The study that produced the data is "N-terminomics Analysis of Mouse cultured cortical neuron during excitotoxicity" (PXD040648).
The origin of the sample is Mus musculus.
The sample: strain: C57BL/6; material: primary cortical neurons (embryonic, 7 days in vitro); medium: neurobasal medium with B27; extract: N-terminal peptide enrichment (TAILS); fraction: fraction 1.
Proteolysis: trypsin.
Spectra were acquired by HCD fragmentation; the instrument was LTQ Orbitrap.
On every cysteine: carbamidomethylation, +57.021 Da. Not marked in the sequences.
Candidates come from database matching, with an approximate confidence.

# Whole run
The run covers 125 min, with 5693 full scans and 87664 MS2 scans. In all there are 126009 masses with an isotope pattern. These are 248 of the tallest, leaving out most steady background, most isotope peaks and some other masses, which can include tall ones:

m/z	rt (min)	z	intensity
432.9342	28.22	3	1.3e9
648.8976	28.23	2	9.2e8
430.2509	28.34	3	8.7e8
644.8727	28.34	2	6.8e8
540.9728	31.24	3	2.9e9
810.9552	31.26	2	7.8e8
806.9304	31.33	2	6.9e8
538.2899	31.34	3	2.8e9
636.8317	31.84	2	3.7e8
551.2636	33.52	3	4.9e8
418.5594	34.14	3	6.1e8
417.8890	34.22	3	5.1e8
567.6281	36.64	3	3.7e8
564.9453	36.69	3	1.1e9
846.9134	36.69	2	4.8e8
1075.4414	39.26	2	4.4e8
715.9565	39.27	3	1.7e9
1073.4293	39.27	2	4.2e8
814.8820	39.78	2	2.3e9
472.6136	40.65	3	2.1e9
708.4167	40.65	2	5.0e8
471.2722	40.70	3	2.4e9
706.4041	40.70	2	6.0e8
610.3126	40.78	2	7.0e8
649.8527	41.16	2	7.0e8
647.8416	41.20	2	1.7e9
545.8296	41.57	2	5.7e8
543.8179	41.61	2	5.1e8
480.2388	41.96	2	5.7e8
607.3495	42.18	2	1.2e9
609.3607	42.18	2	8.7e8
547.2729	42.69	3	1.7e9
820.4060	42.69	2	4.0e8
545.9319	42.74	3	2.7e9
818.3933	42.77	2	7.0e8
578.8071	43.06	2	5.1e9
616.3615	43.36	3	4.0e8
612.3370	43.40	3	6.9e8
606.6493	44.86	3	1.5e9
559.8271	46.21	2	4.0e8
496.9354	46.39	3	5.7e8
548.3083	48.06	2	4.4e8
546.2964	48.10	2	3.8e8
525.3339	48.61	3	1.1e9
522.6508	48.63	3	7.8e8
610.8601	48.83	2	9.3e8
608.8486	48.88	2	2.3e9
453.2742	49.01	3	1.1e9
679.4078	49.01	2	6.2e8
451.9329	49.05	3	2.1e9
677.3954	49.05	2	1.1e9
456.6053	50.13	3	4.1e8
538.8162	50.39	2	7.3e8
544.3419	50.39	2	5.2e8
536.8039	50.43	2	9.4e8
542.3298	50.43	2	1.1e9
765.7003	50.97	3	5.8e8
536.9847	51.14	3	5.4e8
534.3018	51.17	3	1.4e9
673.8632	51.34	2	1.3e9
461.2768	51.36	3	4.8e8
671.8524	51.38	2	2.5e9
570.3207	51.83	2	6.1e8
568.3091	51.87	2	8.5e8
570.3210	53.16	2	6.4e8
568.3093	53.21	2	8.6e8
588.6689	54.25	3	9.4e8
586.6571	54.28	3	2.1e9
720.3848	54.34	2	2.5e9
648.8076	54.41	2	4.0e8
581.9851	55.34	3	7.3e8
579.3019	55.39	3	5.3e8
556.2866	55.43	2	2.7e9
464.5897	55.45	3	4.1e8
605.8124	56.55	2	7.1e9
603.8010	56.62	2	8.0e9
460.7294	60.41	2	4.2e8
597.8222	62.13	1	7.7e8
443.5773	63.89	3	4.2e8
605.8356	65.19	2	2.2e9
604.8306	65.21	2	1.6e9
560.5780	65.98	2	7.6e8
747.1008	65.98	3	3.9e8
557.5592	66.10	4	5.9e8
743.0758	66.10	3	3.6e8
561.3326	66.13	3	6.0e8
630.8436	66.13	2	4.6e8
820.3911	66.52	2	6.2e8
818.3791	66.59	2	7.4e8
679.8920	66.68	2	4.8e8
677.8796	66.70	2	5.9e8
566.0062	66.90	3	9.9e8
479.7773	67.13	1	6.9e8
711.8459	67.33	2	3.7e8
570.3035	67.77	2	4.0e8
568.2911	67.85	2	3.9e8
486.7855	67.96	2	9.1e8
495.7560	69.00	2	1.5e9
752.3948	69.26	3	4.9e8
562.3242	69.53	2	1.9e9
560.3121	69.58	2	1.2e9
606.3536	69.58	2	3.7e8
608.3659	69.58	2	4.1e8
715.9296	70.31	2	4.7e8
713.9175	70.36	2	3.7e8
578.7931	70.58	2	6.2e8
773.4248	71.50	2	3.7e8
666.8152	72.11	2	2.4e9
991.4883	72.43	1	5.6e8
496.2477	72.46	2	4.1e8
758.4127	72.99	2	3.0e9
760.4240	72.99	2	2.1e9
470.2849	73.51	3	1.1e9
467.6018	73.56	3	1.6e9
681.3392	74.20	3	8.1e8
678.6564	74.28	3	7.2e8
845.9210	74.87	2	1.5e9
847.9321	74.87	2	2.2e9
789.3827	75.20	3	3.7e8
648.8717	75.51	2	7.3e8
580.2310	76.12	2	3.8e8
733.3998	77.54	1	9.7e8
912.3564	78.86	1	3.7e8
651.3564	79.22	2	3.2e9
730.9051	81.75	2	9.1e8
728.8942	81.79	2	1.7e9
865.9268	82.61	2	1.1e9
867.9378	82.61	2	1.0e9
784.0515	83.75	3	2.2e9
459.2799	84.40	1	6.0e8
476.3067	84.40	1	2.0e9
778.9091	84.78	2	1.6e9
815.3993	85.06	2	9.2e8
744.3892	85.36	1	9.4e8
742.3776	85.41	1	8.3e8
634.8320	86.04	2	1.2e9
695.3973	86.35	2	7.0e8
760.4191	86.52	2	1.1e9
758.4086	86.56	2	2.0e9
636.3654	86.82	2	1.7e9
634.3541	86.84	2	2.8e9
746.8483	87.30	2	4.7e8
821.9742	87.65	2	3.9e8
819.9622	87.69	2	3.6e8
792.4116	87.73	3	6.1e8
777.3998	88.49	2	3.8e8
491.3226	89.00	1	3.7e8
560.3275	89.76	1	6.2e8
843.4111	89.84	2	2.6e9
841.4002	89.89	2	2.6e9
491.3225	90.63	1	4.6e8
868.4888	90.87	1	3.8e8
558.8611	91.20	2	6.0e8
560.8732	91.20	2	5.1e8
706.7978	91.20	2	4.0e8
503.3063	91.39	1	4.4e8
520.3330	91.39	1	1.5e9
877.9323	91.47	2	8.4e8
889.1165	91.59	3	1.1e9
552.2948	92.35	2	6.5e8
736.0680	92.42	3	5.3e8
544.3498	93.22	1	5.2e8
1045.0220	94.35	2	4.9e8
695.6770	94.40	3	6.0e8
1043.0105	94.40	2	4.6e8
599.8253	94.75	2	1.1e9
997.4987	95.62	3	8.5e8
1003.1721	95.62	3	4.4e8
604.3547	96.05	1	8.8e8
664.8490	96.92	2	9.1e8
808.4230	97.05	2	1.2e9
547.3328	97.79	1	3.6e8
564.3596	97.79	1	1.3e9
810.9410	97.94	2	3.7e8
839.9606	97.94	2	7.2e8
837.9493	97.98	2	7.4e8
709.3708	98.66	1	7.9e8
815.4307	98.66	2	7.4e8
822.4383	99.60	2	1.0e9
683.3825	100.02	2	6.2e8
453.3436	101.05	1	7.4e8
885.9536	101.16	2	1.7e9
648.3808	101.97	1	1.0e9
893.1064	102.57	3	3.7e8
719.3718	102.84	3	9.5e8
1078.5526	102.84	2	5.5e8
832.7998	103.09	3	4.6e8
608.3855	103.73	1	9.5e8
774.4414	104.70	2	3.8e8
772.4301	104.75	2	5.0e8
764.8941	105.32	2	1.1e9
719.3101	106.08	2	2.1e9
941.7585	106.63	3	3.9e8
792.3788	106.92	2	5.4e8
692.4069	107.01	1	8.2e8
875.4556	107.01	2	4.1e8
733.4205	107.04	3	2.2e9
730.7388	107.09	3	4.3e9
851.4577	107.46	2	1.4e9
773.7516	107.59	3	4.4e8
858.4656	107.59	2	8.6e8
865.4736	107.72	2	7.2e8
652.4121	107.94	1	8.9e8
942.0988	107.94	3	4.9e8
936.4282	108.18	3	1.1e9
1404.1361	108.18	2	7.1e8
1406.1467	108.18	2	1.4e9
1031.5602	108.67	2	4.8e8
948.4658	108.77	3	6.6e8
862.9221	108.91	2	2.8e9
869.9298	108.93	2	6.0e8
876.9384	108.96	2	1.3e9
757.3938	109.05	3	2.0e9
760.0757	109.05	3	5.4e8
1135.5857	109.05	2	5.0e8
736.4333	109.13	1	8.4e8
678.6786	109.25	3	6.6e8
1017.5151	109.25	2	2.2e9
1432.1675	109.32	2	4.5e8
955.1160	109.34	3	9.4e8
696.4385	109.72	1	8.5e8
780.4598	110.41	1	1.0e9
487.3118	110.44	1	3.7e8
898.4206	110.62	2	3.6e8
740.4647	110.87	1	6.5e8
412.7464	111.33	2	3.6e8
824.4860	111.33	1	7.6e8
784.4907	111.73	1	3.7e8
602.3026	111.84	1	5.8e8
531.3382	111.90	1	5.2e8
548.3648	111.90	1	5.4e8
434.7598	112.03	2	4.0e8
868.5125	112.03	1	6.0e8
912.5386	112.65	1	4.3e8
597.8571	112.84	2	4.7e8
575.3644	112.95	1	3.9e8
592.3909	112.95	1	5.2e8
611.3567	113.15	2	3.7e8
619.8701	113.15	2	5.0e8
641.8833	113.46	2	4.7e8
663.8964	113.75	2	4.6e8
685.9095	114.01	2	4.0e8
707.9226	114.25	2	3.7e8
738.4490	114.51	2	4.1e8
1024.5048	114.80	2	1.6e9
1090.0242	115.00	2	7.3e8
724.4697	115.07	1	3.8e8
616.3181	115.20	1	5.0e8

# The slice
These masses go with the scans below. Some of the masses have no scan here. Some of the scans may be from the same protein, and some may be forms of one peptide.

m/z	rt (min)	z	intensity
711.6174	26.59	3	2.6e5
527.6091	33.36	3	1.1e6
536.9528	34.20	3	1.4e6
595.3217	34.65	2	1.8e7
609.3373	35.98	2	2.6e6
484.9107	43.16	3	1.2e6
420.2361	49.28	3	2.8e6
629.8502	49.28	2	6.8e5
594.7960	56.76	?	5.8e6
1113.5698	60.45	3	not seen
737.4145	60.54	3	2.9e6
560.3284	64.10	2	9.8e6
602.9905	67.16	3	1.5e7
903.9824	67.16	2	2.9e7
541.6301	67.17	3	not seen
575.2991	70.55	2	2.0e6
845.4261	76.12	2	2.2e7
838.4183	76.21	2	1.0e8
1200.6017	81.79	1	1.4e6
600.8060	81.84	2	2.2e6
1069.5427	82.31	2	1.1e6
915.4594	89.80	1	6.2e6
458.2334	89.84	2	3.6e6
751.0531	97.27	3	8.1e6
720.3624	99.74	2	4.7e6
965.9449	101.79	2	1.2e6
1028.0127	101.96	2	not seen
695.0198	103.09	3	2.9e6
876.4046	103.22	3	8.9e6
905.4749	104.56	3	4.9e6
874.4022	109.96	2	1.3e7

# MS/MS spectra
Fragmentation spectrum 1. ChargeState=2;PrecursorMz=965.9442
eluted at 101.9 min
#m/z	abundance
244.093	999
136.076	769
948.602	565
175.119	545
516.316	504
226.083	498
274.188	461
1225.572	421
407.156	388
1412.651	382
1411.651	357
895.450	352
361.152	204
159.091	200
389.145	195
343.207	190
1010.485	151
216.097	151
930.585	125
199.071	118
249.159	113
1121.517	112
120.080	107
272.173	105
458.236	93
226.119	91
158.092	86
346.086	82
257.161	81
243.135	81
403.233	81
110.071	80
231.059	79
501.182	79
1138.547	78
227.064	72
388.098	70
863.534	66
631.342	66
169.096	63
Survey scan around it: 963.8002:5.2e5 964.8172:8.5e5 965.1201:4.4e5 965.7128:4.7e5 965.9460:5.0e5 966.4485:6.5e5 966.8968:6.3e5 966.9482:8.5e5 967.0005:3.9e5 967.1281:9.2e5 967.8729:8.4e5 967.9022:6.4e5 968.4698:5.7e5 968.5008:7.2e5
Suggested sequence: ENYIWSQDYTDLEVR
Match confidence: 0.99
From: NudC domain-containing protein 3 (Nudcd3, Q8R1N4)
Explained peaks: 136.076: Y immonium | 158.092: y1-NH3 | 159.091: W immonium | 175.119: y1 | 216.097: a2 | 226.083: b2-H2O | 227.064: b2-NH3 | 243.135: LE internal | 244.093: b2 | 257.161: y2-NH3 | 274.188: y2 | 389.145: b3-H2O | 403.233: y3 | 407.156: b3 | 516.316: y4 | 631.342: y5 | 895.450: y7 | 1010.485: y8 | 1121.517: y9-NH3 | 1138.547: y9 | 1225.572: y10 | 1411.651: y11 | 1412.651: y11 isotope

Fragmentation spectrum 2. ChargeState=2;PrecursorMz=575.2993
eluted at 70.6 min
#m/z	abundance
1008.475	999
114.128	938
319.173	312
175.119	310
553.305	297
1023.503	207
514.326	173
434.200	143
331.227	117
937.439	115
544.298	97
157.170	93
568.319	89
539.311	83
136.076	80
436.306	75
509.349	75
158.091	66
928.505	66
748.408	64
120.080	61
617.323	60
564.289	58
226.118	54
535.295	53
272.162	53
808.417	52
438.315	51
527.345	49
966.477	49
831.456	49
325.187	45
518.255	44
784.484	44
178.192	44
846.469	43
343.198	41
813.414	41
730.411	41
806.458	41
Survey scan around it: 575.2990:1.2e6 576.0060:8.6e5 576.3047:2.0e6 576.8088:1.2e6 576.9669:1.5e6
Suggested sequence: [+28.0313]-IAFQLDDGSR
Match confidence: 0.90
From: Tether containing UBX domain for GLUT4 (Aspscr1, Q8VBT9)
Explained peaks: 114.128: a1 | 120.080: F immonium | 158.091: y1-NH3 | 175.119: y1 | 319.173: y3 | 434.200: y4 | 813.414: b7-H2O | 937.439: y8 | 1008.475: y9

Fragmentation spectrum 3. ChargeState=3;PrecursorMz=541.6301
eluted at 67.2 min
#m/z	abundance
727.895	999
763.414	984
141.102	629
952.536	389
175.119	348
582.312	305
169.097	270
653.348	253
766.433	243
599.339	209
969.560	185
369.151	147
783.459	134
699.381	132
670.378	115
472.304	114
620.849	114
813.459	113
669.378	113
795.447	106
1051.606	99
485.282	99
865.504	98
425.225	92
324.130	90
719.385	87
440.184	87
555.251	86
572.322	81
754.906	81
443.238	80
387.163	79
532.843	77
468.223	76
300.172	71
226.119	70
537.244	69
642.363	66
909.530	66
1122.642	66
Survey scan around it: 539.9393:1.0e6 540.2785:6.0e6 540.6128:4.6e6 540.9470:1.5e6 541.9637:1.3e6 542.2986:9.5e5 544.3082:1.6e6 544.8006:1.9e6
Suggested sequence: PAGGGGSAVSVLAPNGRR
Match confidence: 0.99
From: Tether containing UBX domain for GLUT4 (Aspscr1, Q8VBT9)
Explained peaks: 141.102: a2 | 169.097: b2 | 175.119: y1 | 226.119: b3 | 300.172: y5++ | 425.225: PNGR internal | 485.282: y9++ | 537.244: b8-H2O | 555.251: b8 | 582.312: y5-NH3 | 599.339: y5 | 642.363: y13++ | 653.348: y6-NH3 | 670.378: y6 | 699.381: y15++ | 719.385: y16-NH3++ | 727.895: y16++ | 754.906: y17-NH3++ | 763.414: y17++ | 766.433: y7-NH3 | 783.459: y7 | 865.504: y8-NH3 | 952.536: y9-NH3 | 969.560: y9 | 1051.606: y10-NH3 | 1122.642: y11-NH3

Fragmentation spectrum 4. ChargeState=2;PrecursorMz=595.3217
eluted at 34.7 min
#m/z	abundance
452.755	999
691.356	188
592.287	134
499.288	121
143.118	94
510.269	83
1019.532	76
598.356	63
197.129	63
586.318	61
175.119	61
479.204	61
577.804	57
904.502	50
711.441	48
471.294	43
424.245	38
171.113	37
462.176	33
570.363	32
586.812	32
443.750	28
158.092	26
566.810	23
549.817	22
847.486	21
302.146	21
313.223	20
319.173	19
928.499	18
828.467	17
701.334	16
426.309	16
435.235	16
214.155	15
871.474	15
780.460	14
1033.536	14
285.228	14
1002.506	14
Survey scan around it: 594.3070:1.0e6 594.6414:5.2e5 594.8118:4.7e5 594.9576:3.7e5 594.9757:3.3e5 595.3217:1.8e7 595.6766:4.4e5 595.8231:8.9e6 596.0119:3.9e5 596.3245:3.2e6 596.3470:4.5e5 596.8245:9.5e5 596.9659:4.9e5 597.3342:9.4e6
Suggested sequence: GLDGK[+28.0313]VICGSR
Match confidence: 0.90
From: Serine/arginine-rich splicing factor 7 (Srsf7, Q8BL97)
Explained peaks: 143.118: a2 | 158.092: y1-NH3 | 171.113: b2 | 175.119: y1 | 214.155: GK[+28.0313] internal | 302.146: y3-NH3 | 313.223: GK[+28.0313]V internal | 319.173: y3 | 424.245: y7++ | 426.309: GK[+28.0313]VI internal | 443.750: y8-H2O++ | 452.755: y8++ | 462.176: y4-NH3 | 471.294: a5 | 479.204: y4 | 499.288: b5 | 510.269: y9++ | 566.810: y10++ | 570.363: a6 | 586.318: precursor-H2O++ | 586.812: precursor-NH3++ | 592.287: y5 | 598.356: b6 | 691.356: y6 | 711.441: b7 | 847.486: y7 | 871.474: b8 | 904.502: y8 | 928.499: b9 | 1002.506: y9-NH3 | 1019.532: y9

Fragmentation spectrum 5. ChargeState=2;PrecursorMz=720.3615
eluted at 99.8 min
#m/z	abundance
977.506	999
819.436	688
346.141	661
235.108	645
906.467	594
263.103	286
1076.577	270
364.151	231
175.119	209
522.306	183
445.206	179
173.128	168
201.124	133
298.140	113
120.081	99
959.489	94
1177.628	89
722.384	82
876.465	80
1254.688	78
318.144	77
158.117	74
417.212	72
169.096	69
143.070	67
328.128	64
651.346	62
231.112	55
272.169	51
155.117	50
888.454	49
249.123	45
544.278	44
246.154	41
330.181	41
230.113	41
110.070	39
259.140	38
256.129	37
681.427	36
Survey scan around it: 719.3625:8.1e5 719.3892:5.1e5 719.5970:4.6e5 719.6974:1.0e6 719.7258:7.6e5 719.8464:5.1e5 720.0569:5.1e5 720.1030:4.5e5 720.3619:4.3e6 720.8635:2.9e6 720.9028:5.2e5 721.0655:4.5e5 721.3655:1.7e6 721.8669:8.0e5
Suggested sequence: DFTVASPAEFVTR
Match confidence: 0.99
From: Acetyl-CoA carboxylase 1 (Acaca, Q5SWU9) (or a close relative)
Explained peaks: 120.081: F immonium | 169.096: PA internal | 173.128: TV-CO internal | 175.119: y1 | 201.124: TV internal | 231.112: FT-H2O internal | 235.108: a2 | 249.123: FT internal | 256.129: ASP internal | 259.140: y2-NH3 | 263.103: b2 | 298.140: PAE internal | 346.141: b3-H2O | 364.151: b3 | 445.206: b4-H2O | 522.306: y4 | 544.278: PAEFV internal | 651.346: y5 | 722.384: y6 | 819.436: y7 | 888.454: y8-H2O | 906.467: y8 | 959.489: y9-H2O | 977.506: y9 | 1076.577: y10 | 1177.628: y11

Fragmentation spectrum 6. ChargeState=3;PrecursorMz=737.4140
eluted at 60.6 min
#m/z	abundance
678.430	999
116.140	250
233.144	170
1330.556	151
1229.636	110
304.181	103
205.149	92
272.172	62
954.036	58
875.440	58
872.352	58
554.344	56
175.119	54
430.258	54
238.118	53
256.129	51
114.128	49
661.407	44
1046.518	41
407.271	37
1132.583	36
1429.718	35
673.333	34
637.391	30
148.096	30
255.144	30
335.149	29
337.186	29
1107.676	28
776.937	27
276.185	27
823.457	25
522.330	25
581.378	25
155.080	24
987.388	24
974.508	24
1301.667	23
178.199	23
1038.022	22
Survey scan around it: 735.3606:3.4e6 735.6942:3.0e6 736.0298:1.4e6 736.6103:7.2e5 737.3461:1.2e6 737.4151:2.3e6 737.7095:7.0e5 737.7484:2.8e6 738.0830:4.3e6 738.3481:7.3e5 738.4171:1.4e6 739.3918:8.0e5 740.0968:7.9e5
Suggested sequence: [+32.0564]-AEAPGTVSSAAEGPK[+32.0564]DPPVLPR
Match confidence: 0.40
From: NudC domain-containing protein 3 (Nudcd3, Q8R1N4), if the peptide is right
Explained peaks: 155.080: PG internal | 175.119: y1 | 205.149: a2 | 233.144: b2 | 238.118: PGT-H2O internal | 255.144: y2-NH3 | 256.129: PGT internal | 272.172: y2 | 276.185: a3 | 304.181: b3 | 430.258: GPK[+32.0564]D internal | 554.344: y10++ | 581.378: y5 | 661.407: y6-NH3 | 678.430: y6 | 776.937: y15++ | 954.036: y19++ | 974.508: b11 | 1107.676: y10

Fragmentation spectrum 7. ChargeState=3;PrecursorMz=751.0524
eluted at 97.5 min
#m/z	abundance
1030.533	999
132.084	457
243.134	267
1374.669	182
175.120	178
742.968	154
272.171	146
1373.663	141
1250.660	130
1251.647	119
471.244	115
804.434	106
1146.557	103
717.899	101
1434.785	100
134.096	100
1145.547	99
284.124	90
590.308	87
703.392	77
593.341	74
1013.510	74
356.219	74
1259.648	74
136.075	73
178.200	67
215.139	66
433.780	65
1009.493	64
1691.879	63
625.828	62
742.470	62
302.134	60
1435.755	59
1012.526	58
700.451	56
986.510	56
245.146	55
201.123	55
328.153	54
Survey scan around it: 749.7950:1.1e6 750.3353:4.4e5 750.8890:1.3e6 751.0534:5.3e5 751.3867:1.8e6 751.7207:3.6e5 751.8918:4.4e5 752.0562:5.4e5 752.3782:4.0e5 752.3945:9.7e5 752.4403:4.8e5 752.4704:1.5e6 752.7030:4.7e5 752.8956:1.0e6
Suggested sequence: [+28.0313]-MATEVAADALGEEWK[+28.0313]GYVVR
Match confidence: 0.40
From: Small ribosomal subunit protein eS6 (Rps6, P62754), if the peptide is right
Explained peaks: 132.084: a1 | 136.075: Y immonium | 175.120: y1 | 284.124: ATE-H2O internal | 302.134: ATE internal | 593.341: y5 | 625.828: y10++ | 717.899: y12++ | 1250.660: y10 | 1434.785: y12 | 1691.879: y15

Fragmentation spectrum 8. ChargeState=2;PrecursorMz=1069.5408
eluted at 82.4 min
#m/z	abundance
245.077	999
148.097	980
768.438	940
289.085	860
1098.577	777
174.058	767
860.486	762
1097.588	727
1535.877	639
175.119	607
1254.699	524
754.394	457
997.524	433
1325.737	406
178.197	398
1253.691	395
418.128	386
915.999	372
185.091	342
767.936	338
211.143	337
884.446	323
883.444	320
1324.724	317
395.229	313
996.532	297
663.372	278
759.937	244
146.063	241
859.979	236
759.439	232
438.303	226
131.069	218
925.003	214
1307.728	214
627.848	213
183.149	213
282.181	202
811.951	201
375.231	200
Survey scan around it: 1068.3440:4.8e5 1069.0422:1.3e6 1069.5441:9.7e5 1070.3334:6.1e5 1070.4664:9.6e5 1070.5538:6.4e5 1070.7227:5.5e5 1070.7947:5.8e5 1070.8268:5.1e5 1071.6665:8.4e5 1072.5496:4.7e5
Suggested sequence: [+28.0313]-M[+15.9949]DEPSPLAK[+28.0313]TLELNQHSR
Match confidence: 0.90
From: Acetyl-CoA carboxylase 1 (Acaca, Q5SWU9)
Explained peaks: 175.119: y1 | 282.181: PLA internal | 395.229: PSPL internal | 754.394: y6 | 759.439: y13-NH3++ | 759.937: y13-NH3++ isotope | 767.936: y13++ | 859.979: y15++ | 883.444: y7 | 884.446: y7 isotope | 915.999: y16-NH3++ | 996.532: y8 | 1097.588: y9 | 1253.691: y10 | 1254.699: y10 isotope | 1307.728: y11-NH3 | 1324.724: y11 | 1325.737: y11 isotope

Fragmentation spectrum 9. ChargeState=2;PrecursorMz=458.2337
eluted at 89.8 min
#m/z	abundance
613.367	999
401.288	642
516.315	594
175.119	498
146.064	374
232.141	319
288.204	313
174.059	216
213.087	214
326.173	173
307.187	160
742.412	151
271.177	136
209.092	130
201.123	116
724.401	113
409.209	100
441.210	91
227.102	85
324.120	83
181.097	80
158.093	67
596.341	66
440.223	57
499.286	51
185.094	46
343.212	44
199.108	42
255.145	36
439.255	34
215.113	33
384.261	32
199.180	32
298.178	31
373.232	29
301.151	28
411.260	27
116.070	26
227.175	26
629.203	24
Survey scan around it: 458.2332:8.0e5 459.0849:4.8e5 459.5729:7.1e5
Suggested sequence: [+42.0106]-MEPDIIR
Match confidence: 0.99
From: Aftiphilin (Aftph, Q80WT5)
Explained peaks: 146.064: a1 | 158.093: y1-NH3 | 174.059: b1 | 175.119: y1 | 185.094: PD-CO internal | 199.108: EP-CO internal | 199.180: II-CO internal | 209.092: EP-H2O internal | 213.087: PD internal | 227.102: EP internal | 227.175: II internal | 271.177: y2-NH3 | 288.204: y2 | 307.187: y5++ | 326.173: PDI internal | 384.261: y3-NH3 | 401.288: y3 | 439.255: PDII internal | 499.286: y4-NH3 | 516.315: y4 | 596.341: y5-NH3 | 613.367: y5 | 724.401: y6-H2O | 742.412: y6

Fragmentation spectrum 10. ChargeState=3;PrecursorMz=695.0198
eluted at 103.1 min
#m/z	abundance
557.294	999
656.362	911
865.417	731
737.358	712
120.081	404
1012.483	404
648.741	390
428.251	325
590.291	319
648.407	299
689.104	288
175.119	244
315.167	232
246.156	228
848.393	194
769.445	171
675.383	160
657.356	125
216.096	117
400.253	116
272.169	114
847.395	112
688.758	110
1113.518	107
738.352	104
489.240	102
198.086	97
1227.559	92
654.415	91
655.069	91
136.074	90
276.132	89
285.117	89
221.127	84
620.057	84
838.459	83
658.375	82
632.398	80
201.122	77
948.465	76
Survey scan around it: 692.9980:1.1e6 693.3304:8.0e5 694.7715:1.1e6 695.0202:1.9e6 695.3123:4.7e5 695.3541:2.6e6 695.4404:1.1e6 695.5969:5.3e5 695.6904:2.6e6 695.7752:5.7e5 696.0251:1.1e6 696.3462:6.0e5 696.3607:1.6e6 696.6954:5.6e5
Suggested sequence: [+28.0313]-ATNIEVLSNTFQFTNEAR
Match confidence: 0.90
From: Cold shock domain-containing protein E1 (Csde1, Q91W50)
Explained peaks: 120.081: F immonium | 175.119: y1 | 198.086: TN-H2O internal | 201.122: b2 | 216.096: TN internal | 246.156: y2 | 276.132: FQ internal | 315.167: b3 | 400.253: a4 | 428.251: b4 | 489.240: y4 | 557.294: b5 | 590.291: y5 | 656.362: b6 | 737.358: y6 | 769.445: b7 | 848.393: y7-NH3 | 865.417: y7 | 1012.483: y8

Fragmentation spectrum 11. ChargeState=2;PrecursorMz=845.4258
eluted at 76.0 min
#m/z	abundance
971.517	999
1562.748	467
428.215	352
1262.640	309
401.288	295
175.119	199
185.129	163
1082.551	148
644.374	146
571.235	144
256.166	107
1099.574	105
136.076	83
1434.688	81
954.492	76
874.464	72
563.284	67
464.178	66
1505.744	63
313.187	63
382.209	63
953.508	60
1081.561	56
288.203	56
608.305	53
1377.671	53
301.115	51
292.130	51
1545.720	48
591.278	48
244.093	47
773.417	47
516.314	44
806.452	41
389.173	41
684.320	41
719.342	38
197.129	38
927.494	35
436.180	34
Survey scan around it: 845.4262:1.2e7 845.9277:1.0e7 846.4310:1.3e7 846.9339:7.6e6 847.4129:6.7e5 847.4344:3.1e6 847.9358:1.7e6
Suggested sequence: no confident match

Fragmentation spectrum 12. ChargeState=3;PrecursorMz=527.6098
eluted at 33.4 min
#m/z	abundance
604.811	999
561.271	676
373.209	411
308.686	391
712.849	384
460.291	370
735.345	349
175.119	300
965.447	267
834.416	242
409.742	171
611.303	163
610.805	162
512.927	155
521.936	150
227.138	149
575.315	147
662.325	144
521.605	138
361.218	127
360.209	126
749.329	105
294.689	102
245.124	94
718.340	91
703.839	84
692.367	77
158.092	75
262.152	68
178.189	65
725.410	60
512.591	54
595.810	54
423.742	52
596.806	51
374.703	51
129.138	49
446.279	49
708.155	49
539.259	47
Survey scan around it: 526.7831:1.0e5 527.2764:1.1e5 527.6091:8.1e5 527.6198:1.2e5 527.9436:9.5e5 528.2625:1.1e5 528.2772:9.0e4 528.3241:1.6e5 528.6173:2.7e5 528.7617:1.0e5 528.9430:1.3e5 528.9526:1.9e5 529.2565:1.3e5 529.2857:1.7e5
Suggested sequence: [+28.0313]-KTDSK[+28.0313]MVCDVVSR
Match confidence: 0.75
Next best: K[+28.0313]TDSK[+28.0313]MVCDVVSR (prob. 0.15)
Localization is not certain.
From: Guanine nucleotide-binding protein G(o) subunit alpha (Gnao1, P18872)
Explained peaks (best match): 129.138: a1 | 158.092: y1-NH3 | 175.119: y1 | 245.124: y2-NH3 | 262.152: y2 | 308.686: b5++ | 361.218: y3 | 373.209: b3 | 423.742: b7++ | 460.291: y4 | 521.605: precursor-H2O+++ | 521.936: precursor-NH3+++ | 561.271: b9++ | 575.315: y5 | 595.810: y10-H2O++ | 604.811: y10++ | 610.805: b10++ | 611.303: b10++ isotope | 662.325: y11++ | 703.839: y12-H2O++ | 712.849: y12++ | 735.345: y6 | 834.416: y7

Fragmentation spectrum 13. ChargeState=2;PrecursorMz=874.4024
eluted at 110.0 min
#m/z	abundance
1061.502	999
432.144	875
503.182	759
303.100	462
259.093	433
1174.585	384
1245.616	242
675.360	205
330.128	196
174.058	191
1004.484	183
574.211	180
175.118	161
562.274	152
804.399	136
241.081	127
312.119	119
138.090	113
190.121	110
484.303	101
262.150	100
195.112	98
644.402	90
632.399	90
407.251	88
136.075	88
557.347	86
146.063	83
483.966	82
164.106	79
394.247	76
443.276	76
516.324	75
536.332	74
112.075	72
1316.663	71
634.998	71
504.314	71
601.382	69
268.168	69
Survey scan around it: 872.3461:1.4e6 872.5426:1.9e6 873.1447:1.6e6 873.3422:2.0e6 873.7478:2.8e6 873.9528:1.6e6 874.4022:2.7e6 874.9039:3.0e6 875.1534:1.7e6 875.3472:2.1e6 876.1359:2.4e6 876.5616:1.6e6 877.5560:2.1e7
Suggested sequence: [+42.0106]-MEEAALGEAELNWSR
Match confidence: 0.99
From: Leucine-rich repeat-containing protein 58 (Lrrc58, Q3UGP9)
Explained peaks: 146.063: a1 | 174.058: b1 | 175.118: y1 | 241.081: EE-H2O internal | 259.093: EE internal | 262.150: y2 | 303.100: b2 | 312.119: EEA-H2O internal | 330.128: EEA internal | 432.144: b3 | 503.182: b4 | 562.274: y4 | 574.211: b5 | 675.360: y5 | 804.399: y6 | 1004.484: y8 | 1061.502: y9 | 1174.585: y10 | 1245.616: y11 | 1316.663: y12

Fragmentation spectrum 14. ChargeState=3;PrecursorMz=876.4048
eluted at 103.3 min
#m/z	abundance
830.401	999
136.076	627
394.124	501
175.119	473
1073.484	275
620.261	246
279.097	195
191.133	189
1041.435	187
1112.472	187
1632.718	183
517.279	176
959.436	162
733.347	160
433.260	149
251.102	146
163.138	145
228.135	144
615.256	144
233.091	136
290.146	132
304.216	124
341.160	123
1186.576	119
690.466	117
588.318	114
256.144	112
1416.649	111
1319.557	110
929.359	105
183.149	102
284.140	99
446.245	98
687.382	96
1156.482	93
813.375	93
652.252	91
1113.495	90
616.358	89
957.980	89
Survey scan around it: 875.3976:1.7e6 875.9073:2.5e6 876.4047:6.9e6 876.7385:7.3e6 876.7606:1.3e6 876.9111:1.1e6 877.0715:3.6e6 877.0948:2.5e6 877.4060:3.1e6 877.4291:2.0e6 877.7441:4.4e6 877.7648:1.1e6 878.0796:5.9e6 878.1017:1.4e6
Suggested sequence: YDDMASAMK[+28.0313]AVTELNEPLSNEDR
Match confidence: 0.80
From: 14-3-3 protein eta (Ywhah, P68510), if the peptide is right
Explained peaks: 136.076: Y immonium | 175.119: y1 | 228.135: LN internal | 251.102: a2 | 279.097: b2 | 290.146: y2 | 394.124: b3 | 446.245: SAMK[+28.0313] internal | 620.261: y5 | 733.347: y6 | 813.375: y7-NH3 | 830.401: y7 | 959.436: y8 | 1041.435: b9 | 1073.484: y9 | 1112.472: b10 | 1186.576: y10 | 1416.649: y12

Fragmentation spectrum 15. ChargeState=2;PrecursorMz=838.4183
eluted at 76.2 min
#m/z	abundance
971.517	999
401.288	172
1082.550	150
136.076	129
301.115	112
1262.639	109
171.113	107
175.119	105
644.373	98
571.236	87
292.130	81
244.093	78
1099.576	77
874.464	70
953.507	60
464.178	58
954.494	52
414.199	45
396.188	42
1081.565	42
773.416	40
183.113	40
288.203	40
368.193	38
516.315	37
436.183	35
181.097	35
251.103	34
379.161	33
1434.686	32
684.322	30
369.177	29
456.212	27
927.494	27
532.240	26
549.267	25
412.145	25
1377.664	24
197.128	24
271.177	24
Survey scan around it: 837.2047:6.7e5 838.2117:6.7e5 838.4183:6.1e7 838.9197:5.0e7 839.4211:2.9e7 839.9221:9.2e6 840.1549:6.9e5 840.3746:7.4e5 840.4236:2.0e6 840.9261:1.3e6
Suggested sequence: IGAGDYQPTEQDILR
Match confidence: 0.99
From: Guanine nucleotide-binding protein G(o) subunit alpha (Gnao1, P18872)
Explained peaks: 136.076: Y immonium | 171.113: b2 | 175.119: y1 | 244.093: QD internal | 271.177: y2-NH3 | 288.203: y2 | 292.130: YQ internal | 301.115: GAGD internal | 396.188: b5-H2O | 401.288: y3 | 414.199: b5 | 456.212: QPTE internal | 464.178: GDYQ internal | 516.315: y4 | 571.236: PTEQD internal | 644.373: y5 | 684.322: PTEQDI internal | 773.416: y6 | 874.464: y7 | 953.507: y8-H2O | 954.494: y8-NH3 | 971.517: y8 | 1081.565: y9-H2O | 1082.550: y9-NH3 | 1099.576: y9 | 1262.639: y10 | 1377.664: y11 | 1434.686: y12

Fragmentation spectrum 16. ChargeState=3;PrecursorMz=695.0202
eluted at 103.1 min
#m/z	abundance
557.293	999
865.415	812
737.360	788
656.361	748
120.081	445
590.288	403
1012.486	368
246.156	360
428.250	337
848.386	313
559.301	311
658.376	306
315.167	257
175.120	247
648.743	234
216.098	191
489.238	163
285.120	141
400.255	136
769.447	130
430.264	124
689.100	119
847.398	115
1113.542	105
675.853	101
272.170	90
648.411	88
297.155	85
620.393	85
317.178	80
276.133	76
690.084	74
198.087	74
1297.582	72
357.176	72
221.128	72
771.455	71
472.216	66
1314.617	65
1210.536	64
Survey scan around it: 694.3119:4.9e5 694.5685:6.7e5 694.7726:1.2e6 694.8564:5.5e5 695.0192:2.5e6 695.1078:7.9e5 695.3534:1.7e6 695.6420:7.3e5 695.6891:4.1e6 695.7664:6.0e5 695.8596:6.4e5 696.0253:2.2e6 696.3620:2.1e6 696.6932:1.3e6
The same precursor as scan 10 and at about the same time. Shared peaks include scan 10's b7, y1, y2, y4, y5, y6, y7 and y8.
Suggested sequence: [+28.0313]-ATNIEVLSNTFQFTNEAR
Match confidence: 0.90
From: Cold shock domain-containing protein E1 (Csde1, Q91W50)
Explained peaks: 120.081: F immonium | 175.120: y1 | 198.087: TN-H2O internal | 216.098: TN internal | 246.156: y2 | 276.133: FQ internal | 297.155: b3-H2O | 315.167: b3 | 357.176: NIE internal | 400.255: a4 | 428.250: b4 | 472.216: y4-NH3 | 489.238: y4 | 557.293: b5 | 590.288: y5 | 656.361: b6 | 737.360: y6 | 769.447: b7 | 847.398: y7-H2O | 848.386: y7-NH3 | 865.415: y7 | 1012.486: y8 | 1113.542: y9 | 1210.536: y10-NH3 | 1297.582: y11-NH3 | 1314.617: y11

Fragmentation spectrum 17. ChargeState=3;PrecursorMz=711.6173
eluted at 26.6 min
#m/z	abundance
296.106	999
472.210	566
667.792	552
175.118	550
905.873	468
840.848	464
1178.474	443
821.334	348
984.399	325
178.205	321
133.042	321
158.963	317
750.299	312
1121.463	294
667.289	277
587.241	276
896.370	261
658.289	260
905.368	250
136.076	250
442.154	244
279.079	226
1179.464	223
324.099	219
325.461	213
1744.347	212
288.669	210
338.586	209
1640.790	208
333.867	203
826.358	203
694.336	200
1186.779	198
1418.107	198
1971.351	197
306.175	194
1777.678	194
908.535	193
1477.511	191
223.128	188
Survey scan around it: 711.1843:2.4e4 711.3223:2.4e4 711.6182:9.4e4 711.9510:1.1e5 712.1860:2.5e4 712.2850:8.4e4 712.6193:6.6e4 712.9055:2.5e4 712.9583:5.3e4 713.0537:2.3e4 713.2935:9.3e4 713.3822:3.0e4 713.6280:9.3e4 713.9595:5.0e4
Suggested sequence: CYECGE[+14.0157]K[+14.0157]GHYAYDCHR
Match confidence: 0.85
From: Serine/arginine-rich splicing factor 7 (Srsf7, Q8BL97)
Explained peaks: 133.042: a1 | 136.076: Y immonium | 175.118: y1 | 296.106: a2 | 324.099: b2 | 472.210: y3 | 587.241: y4 | 750.299: y5 | 821.334: y6 | 840.848: y13++ | 896.370: y14-H2O++ | 905.368: y14++ | 905.873: y14++ isotope | 984.399: y7 | 1121.463: y8 | 1178.474: y9

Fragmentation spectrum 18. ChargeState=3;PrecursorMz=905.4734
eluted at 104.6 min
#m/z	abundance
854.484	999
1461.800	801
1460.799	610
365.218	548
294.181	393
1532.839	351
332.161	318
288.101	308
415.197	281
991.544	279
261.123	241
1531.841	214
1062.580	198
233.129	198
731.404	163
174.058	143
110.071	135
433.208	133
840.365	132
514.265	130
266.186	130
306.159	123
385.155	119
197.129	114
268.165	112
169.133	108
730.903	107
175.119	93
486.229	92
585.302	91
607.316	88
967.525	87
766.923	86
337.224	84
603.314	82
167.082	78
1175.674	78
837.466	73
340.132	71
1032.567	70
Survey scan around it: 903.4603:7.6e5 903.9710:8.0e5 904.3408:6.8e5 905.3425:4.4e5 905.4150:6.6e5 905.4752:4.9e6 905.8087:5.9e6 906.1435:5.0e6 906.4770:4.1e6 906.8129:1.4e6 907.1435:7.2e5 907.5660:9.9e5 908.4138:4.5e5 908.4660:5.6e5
Suggested sequence: [+42.0106]-MNPPVAPYATVAPSTLAHPQAQALAR
Match confidence: 0.90
From: Protein FAM222B (Fam222b, Q6P539)
Explained peaks: 110.071: H immonium | 174.058: b1 | 175.119: y1 | 268.165: PVA internal | 288.101: b2 | 294.181: PPV internal | 332.161: APY internal | 365.218: PPVA internal | 385.155: b3 | 433.208: PYAT internal | 603.314: PYATVA internal | 607.316: PSTLAH internal | 730.903: y14++ | 731.404: y14++ isotope | 837.466: y8-NH3 | 854.484: y8 | 991.544: y9 | 1062.580: y10 | 1175.674: y11 | 1460.799: y14 | 1461.800: y14 isotope | 1531.841: y15 | 1532.839: y15 isotope

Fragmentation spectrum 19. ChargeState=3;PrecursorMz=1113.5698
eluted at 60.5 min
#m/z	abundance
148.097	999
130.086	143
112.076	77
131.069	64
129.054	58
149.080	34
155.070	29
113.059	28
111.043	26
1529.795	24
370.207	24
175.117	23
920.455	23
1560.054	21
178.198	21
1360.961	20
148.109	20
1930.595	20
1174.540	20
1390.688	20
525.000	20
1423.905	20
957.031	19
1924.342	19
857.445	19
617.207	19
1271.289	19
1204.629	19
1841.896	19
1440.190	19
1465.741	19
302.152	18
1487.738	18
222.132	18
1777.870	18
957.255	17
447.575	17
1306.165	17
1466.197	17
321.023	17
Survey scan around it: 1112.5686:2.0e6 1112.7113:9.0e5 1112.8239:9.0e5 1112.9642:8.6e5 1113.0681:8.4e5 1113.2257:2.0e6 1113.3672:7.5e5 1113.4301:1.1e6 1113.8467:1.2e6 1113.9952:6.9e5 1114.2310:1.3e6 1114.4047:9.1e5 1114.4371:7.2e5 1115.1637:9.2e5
Suggested sequence: none found

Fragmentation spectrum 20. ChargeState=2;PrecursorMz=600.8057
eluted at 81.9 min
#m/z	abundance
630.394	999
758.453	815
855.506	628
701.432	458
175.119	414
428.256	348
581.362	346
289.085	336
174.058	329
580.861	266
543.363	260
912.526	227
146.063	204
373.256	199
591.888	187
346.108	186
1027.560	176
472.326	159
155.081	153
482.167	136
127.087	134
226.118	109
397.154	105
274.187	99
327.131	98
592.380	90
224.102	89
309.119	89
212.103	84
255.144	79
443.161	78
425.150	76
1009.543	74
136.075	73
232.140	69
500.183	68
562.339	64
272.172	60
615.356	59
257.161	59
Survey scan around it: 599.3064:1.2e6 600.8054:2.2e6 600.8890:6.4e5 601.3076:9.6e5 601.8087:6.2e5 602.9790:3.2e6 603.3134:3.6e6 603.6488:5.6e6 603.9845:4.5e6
Suggested sequence: [+42.0106]-MDGPGASAVVVR
Match confidence: 0.99
From: SH3 and multiple ankyrin repeat domains protein 3 (Shank3, Q4ACU6)
Explained peaks: 127.087: GP-CO internal | 146.063: a1 | 155.081: GP internal | 174.058: b1 | 175.119: y1 | 212.103: GPG internal | 226.118: PGA internal | 257.161: y2-NH3 | 274.187: y2 | 289.085: b2 | 327.131: DGPG internal | 346.108: b3 | 373.256: y3 | 425.150: b4-H2O | 428.256: y9++ | 443.161: b4 | 472.326: y4 | 482.167: b5-H2O | 500.183: b5 | 543.363: y5 | 630.394: y6 | 701.432: y7 | 758.453: y8 | 855.506: y9 | 912.526: y10 | 1009.543: y11-H2O | 1027.560: y11

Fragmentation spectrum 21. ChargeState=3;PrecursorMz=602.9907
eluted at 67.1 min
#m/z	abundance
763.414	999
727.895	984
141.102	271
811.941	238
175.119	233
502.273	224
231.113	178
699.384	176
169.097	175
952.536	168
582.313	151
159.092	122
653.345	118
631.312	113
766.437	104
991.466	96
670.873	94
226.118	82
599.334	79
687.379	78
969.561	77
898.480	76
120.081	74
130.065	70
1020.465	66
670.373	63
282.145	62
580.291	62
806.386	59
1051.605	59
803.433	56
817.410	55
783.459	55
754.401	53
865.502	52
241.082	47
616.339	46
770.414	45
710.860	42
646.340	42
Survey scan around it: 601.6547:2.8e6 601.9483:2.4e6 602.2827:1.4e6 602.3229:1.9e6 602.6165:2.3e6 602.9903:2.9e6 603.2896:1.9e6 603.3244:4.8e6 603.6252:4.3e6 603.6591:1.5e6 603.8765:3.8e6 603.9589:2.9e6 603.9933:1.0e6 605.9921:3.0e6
Relative to scan 3, this peptide measures about 184.08 Da heavier. Shared peaks include that scan's y1, y5, y6, y7, y9, y15++, y16++ and y17++.
Suggested sequence: [+42.0106]-AAPAGGGGSAVSVLAPNGRR
Match confidence: 0.99
From: Tether containing UBX domain for GLUT4 (Aspscr1, Q8VBT9)
Explained peaks: 141.102: AP-CO internal | 169.097: AP internal | 175.119: y1 | 226.118: PAG internal | 282.145: b3 | 582.313: y5-NH3 | 599.334: y5 | 653.345: y6-NH3 | 670.373: y6 | 670.873: y14++ | 699.384: y15++ | 727.895: y16++ | 763.414: y17++ | 766.437: y7-NH3 | 783.459: y7 | 803.433: y18-NH3++ | 811.941: y18++ | 865.502: y8-NH3 | 952.536: y9-NH3 | 969.561: y9 | 1051.605: y10-NH3

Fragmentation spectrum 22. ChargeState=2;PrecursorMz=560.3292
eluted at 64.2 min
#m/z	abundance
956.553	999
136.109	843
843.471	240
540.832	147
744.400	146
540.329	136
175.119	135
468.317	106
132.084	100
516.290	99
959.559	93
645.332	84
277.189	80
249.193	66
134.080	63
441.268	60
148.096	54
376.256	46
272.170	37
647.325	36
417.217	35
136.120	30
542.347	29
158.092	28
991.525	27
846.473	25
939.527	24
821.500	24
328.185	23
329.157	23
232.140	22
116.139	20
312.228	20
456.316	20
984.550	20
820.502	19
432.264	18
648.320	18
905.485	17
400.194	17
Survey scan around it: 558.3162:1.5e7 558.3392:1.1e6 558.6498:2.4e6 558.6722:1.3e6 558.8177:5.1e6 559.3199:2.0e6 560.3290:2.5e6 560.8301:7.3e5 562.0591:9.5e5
Suggested sequence: [+32.0564]-MLVVEVANGR
Match confidence: 0.90
From: tRNA-splicing endonuclease subunit Sen34 (Tsen34, Q8BMZ5)
Explained peaks: 136.109: a1 | 158.092: y1-NH3 | 175.119: y1 | 232.140: y2 | 249.193: a2 | 277.189: b2 | 312.228: LVV internal | 328.185: VVE internal | 329.157: y3-NH3 | 376.256: b3 | 400.194: y4-NH3 | 417.217: y4 | 441.268: LVVE internal | 516.290: y5 | 645.332: y6 | 744.400: y7 | 843.471: y8 | 939.527: y9-NH3 | 956.553: y9

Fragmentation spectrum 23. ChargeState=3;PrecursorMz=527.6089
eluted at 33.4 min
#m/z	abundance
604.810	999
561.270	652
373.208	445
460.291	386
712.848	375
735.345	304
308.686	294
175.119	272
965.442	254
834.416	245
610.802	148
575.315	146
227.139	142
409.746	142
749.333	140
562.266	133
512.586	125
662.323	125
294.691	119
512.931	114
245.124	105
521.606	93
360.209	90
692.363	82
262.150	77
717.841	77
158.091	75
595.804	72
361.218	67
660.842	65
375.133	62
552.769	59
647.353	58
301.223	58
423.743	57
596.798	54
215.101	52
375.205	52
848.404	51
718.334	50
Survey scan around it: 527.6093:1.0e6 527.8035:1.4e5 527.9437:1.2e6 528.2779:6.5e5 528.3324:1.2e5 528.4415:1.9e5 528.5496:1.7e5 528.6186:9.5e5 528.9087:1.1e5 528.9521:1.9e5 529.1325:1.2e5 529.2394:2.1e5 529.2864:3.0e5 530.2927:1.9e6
Suggested sequence: [+28.0313]-KTDSK[+28.0313]MVCDVVSR
Match confidence: 0.65
Next best: K[+28.0313]TDSK[+28.0313]MVCDVVSR (prob. 0.25)
Localization is not certain.
From: Guanine nucleotide-binding protein G(o) subunit alpha (Gnao1, P18872)
Explained peaks (best match): 158.091: y1-NH3 | 175.119: y1 | 215.101: DV internal | 245.124: y2-NH3 | 262.150: y2 | 308.686: b5++ | 361.218: y3 | 373.208: b3 | 375.133: VCD internal | 375.205: SK[+28.0313]M internal | 423.743: b7++ | 460.291: y4 | 521.606: precursor-H2O+++ | 561.270: b9++ | 575.315: y5 | 595.804: y10-H2O++ | 604.810: y10++ | 610.802: b10++ | 662.323: y11++ | 712.848: y12++ | 735.345: y6 | 834.416: y7

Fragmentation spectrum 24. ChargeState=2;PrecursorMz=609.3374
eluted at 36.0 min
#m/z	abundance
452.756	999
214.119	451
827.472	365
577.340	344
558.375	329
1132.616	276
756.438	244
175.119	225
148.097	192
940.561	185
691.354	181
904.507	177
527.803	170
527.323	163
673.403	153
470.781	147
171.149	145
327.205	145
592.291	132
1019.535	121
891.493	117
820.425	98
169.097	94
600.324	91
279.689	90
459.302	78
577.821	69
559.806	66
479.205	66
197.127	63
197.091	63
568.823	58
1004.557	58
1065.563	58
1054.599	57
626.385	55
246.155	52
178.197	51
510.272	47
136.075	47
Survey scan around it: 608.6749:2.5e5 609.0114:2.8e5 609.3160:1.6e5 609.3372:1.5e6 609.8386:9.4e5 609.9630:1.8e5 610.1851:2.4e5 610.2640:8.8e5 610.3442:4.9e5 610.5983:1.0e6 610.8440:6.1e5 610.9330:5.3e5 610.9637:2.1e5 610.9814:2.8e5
Compared with scan 4, the neutral mass is about 28.03 Da heavier. Shared peaks include that scan's y1, y4, y5, y6, y8, y8++, y9 and y9++. Moved by the same mass: that scan's b5 to 527.323, b6 to 626.385.
Suggested sequence: [+28.0313]-GLDGK[+28.0313]VICGSR
Match confidence: 0.90
From: Serine/arginine-rich splicing factor 7 (Srsf7, Q8BL97)
Explained peaks: 171.149: a2 | 175.119: y1 | 452.756: y8++ | 479.205: y4 | 510.272: y9++ | 527.323: b5 | 592.291: y5 | 600.324: precursor-H2O++ | 626.385: b6 | 691.354: y6 | 904.507: y8 | 1019.535: y9 | 1132.616: y10

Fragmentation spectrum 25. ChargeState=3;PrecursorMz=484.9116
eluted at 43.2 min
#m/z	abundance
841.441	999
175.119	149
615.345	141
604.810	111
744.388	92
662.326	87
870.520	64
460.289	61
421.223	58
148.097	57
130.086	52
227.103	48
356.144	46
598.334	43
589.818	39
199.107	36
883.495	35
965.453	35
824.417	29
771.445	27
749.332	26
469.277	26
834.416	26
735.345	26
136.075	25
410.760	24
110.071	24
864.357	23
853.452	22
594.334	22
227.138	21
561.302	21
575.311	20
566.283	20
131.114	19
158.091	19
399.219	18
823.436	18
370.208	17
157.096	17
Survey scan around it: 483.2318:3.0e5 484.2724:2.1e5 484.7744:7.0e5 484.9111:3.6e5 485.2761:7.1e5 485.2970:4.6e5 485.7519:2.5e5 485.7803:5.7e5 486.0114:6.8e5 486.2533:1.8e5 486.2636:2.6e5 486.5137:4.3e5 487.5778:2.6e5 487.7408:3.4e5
Suggested sequence: [+28.0313]-TDSK[+28.0313]MVCDVVSR
Match confidence: 0.90
From: Guanine nucleotide-binding protein G(o) subunit alpha (Gnao1, P18872)
Explained peaks: 130.086: b1 | 158.091: y1-NH3 | 175.119: y1 | 227.103: b2-H2O | 460.289: y4 | 575.311: y5 | 604.810: y10++ | 662.326: y11++ | 735.345: y6 | 834.416: y7 | 965.453: y8

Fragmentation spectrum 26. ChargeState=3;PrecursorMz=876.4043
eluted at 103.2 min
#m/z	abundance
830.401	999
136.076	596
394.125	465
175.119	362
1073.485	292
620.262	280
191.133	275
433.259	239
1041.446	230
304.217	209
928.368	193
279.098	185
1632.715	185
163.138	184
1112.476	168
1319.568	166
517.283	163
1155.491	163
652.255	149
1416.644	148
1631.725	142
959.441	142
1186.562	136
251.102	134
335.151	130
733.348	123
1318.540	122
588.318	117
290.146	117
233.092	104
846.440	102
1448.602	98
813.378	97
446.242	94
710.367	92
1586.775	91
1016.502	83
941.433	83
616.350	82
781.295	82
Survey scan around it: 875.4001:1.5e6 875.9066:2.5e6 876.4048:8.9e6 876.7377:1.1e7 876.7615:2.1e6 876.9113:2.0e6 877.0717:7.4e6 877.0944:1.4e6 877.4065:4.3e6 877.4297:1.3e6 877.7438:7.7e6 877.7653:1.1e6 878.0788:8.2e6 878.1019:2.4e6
Suggested sequence: YDDMASAMK[+28.0313]AVTELNEPLSNEDR
Match confidence: 0.85
From: 14-3-3 protein eta (Ywhah, P68510)
Explained peaks: 136.076: Y immonium | 175.119: y1 | 251.102: a2 | 279.098: b2 | 290.146: y2 | 394.125: b3 | 446.242: SAMK[+28.0313] internal | 620.262: y5 | 733.348: y6 | 813.378: y7-NH3 | 830.401: y7 | 941.433: y8-H2O | 959.441: y8 | 1016.502: y18++ | 1041.446: b9 | 1073.485: y9 | 1112.476: b10 | 1186.562: y10 | 1586.775: y14

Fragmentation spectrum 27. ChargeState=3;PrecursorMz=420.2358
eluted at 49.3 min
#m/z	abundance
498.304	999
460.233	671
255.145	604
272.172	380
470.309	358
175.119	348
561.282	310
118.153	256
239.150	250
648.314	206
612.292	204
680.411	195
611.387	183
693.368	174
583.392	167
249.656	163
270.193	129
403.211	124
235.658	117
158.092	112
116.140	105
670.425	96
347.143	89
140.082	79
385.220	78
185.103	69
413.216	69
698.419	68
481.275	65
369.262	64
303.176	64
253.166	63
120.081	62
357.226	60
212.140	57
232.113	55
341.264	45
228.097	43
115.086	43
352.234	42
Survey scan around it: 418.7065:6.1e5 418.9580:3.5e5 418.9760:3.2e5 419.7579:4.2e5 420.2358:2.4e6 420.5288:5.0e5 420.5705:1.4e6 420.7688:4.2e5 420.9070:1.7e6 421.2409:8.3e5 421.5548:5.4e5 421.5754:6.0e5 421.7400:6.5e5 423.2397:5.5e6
Suggested sequence: VR[+14.0157]VELSTGMPR
Match confidence: 0.85
From: Serine/arginine-rich splicing factor 7 (Srsf7, Q8BL97)
Explained peaks: 158.092: y1-NH3 | 175.119: y1 | 249.656: b4++ | 253.166: b2-NH3 | 255.145: y2-NH3 | 270.193: b2 | 272.172: y2 | 341.264: a3 | 352.234: b3-NH3 | 369.262: b3 | 403.211: y3 | 460.233: y4 | 470.309: a4 | 481.275: b4-NH3 | 498.304: b4 | 561.282: y5 | 583.392: a5 | 611.387: b5 | 648.314: y6 | 670.425: a6 | 680.411: b6-H2O | 698.419: b6

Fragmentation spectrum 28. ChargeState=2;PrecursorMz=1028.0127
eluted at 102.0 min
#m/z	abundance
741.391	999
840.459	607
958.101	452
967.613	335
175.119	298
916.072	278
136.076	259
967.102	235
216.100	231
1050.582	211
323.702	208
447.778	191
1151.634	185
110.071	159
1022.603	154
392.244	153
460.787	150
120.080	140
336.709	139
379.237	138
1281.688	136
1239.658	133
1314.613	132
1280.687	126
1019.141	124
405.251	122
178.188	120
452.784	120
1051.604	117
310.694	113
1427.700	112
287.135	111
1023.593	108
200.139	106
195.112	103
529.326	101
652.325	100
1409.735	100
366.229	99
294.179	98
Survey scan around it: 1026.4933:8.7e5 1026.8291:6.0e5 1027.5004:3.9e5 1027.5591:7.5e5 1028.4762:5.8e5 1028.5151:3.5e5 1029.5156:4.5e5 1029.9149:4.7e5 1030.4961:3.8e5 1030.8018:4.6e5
Relative to scan 16, the neutral mass is about 28.03 Da lighter. Shared peaks include that scan's y1 and y11. Shifted by that mass: scan 16's b3 to 287.135.
Suggested sequence: ATNIEVLSNTFQFTNEAR
Match confidence: 0.60
From: Cold shock domain-containing protein E1 (Csde1, Q91W50), if the peptide is right
Explained peaks: 120.080: F immonium | 175.119: y1 | 287.135: b3 | 1314.613: y11 | 1427.700: y12

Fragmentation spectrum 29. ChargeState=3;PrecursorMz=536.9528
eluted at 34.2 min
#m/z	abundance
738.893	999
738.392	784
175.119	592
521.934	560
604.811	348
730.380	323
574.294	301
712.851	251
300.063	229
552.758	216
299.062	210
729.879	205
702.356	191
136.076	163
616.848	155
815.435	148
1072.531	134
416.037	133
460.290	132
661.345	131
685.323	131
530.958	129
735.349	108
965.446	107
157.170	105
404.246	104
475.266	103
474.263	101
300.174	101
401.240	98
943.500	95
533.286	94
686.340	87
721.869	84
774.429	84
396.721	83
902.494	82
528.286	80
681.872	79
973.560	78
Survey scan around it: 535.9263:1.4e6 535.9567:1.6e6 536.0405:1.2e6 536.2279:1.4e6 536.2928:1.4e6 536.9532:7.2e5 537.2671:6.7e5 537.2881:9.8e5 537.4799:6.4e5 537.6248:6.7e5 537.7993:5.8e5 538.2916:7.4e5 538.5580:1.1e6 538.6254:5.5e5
Compared with scan 25, this peptide measures about 156.12 Da heavier. The peaks in common include that scan's y1, y4, y6, y8 and y10++.
Suggested sequence: [+28.0313]-K[+28.0313]TDSK[+28.0313]MVCDVVSR
Match confidence: 0.90
From: Guanine nucleotide-binding protein G(o) subunit alpha (Gnao1, P18872)
Explained peaks: 157.170: a1 | 175.119: y1 | 401.240: b3 | 460.290: y4 | 530.958: precursor-H2O+++ | 604.811: y10++ | 712.851: y12++ | 735.349: y6 | 965.446: y8

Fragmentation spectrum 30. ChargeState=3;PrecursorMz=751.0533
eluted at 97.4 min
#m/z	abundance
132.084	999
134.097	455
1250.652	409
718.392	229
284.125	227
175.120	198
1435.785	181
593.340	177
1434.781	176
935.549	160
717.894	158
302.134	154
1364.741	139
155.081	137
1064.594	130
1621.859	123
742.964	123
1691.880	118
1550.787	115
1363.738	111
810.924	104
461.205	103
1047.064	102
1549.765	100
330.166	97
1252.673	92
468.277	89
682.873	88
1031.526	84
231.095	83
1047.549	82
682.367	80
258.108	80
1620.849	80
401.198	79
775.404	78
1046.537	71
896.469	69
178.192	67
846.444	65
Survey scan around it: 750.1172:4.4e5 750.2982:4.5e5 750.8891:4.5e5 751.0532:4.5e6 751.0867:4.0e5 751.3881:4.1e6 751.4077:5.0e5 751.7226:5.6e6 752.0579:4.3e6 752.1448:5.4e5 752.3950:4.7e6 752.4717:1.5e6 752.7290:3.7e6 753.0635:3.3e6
Suggested sequence: [+28.0313]-MATEVAADALGEEWK[+28.0313]GYVVR
Match confidence: 0.90
From: Small ribosomal subunit protein eS6 (Rps6, P62754)
Explained peaks: 132.084: a1 | 175.120: y1 | 258.108: AAD internal | 284.125: ATE-H2O internal | 302.134: ATE internal | 330.166: TEV internal | 461.205: b4 | 468.277: y7++ | 593.340: y5 | 682.367: y11++ | 682.873: y11++ isotope | 717.894: y12++ | 718.392: y12++ isotope | 775.404: y13++ | 810.924: y14++ | 846.444: y15++ | 935.549: y7 | 1046.537: y19++ | 1047.549: y8-NH3 | 1064.594: y8 | 1250.652: y10 | 1363.738: y11 | 1364.741: y11 isotope | 1434.781: y12 | 1435.785: y12 isotope | 1620.849: y14 | 1621.859: y14 isotope | 1691.880: y15

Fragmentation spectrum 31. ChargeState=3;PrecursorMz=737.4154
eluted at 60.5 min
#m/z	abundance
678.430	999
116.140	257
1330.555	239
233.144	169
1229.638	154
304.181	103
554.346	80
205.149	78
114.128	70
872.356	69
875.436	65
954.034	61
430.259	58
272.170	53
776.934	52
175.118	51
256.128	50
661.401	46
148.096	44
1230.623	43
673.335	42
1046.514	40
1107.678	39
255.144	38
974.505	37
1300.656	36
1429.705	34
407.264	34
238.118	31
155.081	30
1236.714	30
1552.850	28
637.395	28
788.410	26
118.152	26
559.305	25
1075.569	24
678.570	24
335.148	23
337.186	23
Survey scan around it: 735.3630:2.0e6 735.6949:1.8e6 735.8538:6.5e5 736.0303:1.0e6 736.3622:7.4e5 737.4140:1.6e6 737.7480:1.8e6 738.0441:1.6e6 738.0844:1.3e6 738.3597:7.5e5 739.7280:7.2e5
Suggested sequence: [+32.0564]-AEAPGTVSSAAEGPK[+32.0564]DPPVLPR
Match confidence: 0.40
From: NudC domain-containing protein 3 (Nudcd3, Q8R1N4), if the peptide is right
Explained peaks: 155.081: PG internal | 175.118: y1 | 205.149: a2 | 233.144: b2 | 238.118: PGT-H2O internal | 255.144: y2-NH3 | 256.128: PGT internal | 272.170: y2 | 304.181: b3 | 407.264: PPVL internal | 430.259: GPK[+32.0564]D internal | 554.346: y10++ | 559.305: b6 | 661.401: y6-NH3 | 678.430: y6 | 776.934: y15++ | 954.034: y19++ | 974.505: b11 | 1107.678: y10 | 1236.714: y11 | 1552.850: y15

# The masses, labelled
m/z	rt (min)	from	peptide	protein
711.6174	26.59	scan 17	CYECGE[+14.0157]K[+14.0157]GHYAYDCHR	Srsf7
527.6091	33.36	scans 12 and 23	[+28.0313]-KTDSK[+28.0313]MVCDVVSR (site uncertain)	Gnao1
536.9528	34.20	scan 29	[+28.0313]-K[+28.0313]TDSK[+28.0313]MVCDVVSR	Gnao1
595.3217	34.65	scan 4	GLDGK[+28.0313]VICGSR	Srsf7
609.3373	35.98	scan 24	[+28.0313]-GLDGK[+28.0313]VICGSR	Srsf7
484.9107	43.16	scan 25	[+28.0313]-TDSK[+28.0313]MVCDVVSR	Gnao1
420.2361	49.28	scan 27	VR[+14.0157]VELSTGMPR	Srsf7
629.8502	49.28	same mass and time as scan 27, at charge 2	VR[+14.0157]VELSTGMPR	Srsf7
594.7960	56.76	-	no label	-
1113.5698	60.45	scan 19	no label	-
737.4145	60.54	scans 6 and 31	[+32.0564]-AEAPGTVSSAAEGPK[+32.0564]DPPVLPR (only a guess)	Nudcd3, if the peptide is right
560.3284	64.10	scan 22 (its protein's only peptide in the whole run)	[+32.0564]-MLVVEVANGR	Tsen34 (rests on one peptide)
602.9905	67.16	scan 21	[+42.0106]-AAPAGGGGSAVSVLAPNGRR	Aspscr1
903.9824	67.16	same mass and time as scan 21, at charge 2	[+42.0106]-AAPAGGGGSAVSVLAPNGRR	Aspscr1
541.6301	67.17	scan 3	PAGGGGSAVSVLAPNGRR	Aspscr1
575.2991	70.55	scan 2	[+28.0313]-IAFQLDDGSR	Aspscr1
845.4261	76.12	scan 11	no label	-
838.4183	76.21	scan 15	IGAGDYQPTEQDILR	Gnao1
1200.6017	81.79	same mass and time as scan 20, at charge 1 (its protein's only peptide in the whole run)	[+42.0106]-MDGPGASAVVVR	Shank3 (rests on one peptide)
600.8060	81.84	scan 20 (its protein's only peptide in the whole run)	[+42.0106]-MDGPGASAVVVR	Shank3 (rests on one peptide)
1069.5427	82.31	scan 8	[+28.0313]-M[+15.9949]DEPSPLAK[+28.0313]TLELNQHSR	Acaca
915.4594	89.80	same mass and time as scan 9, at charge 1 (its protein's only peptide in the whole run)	[+42.0106]-MEPDIIR	Aftph (rests on one peptide)
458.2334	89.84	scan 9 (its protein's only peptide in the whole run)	[+42.0106]-MEPDIIR	Aftph (rests on one peptide)
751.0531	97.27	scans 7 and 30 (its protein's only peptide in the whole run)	[+28.0313]-MATEVAADALGEEWK[+28.0313]GYVVR	Rps6 (rests on one peptide)
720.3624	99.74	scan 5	DFTVASPAEFVTR	Acaca (or a close relative)
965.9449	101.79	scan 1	ENYIWSQDYTDLEVR	Nudcd3
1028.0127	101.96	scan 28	ATNIEVLSNTFQFTNEAR (uncertain)	Csde1, if the peptide is right
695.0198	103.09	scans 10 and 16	[+28.0313]-ATNIEVLSNTFQFTNEAR	Csde1
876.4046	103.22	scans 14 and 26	YDDMASAMK[+28.0313]AVTELNEPLSNEDR	Ywhah
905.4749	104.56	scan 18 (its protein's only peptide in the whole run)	[+42.0106]-MNPPVAPYATVAPSTLAHPQAQALAR	Fam222b (rests on one peptide)
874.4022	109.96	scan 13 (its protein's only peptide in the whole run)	[+42.0106]-MEEAALGEAELNWSR	Lrrc58 (rests on one peptide)

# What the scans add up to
- Scans 2, 3 and 21: 3 peptides of Tether containing UBX domain for GLUT4 (Aspscr1, Q8VBT9). These scans cover residues 2-21 and 94-103 of its 550 residues.
- Scans 4, 17, 24 and 27: 3 peptides of Serine/arginine-rich splicing factor 7 (Srsf7, Q8BL97). These scans cover residues 95-116 and 135-150 of its 267 residues.
- Scans 5 and 8: 2 peptides of Acetyl-CoA carboxylase 1 (Acaca, Q5SWU9). These scans cover residues 1-18 and 98-110 of its 2345 residues. 1 of the peptides could also come from a close relative.
- Scans 12, 15, 23, 25 and 29: 3 peptides of Guanine nucleotide-binding protein G(o) subunit alpha (Gnao1, P18872). These scans cover residues 101-113 and 163-177 of its 354 residues.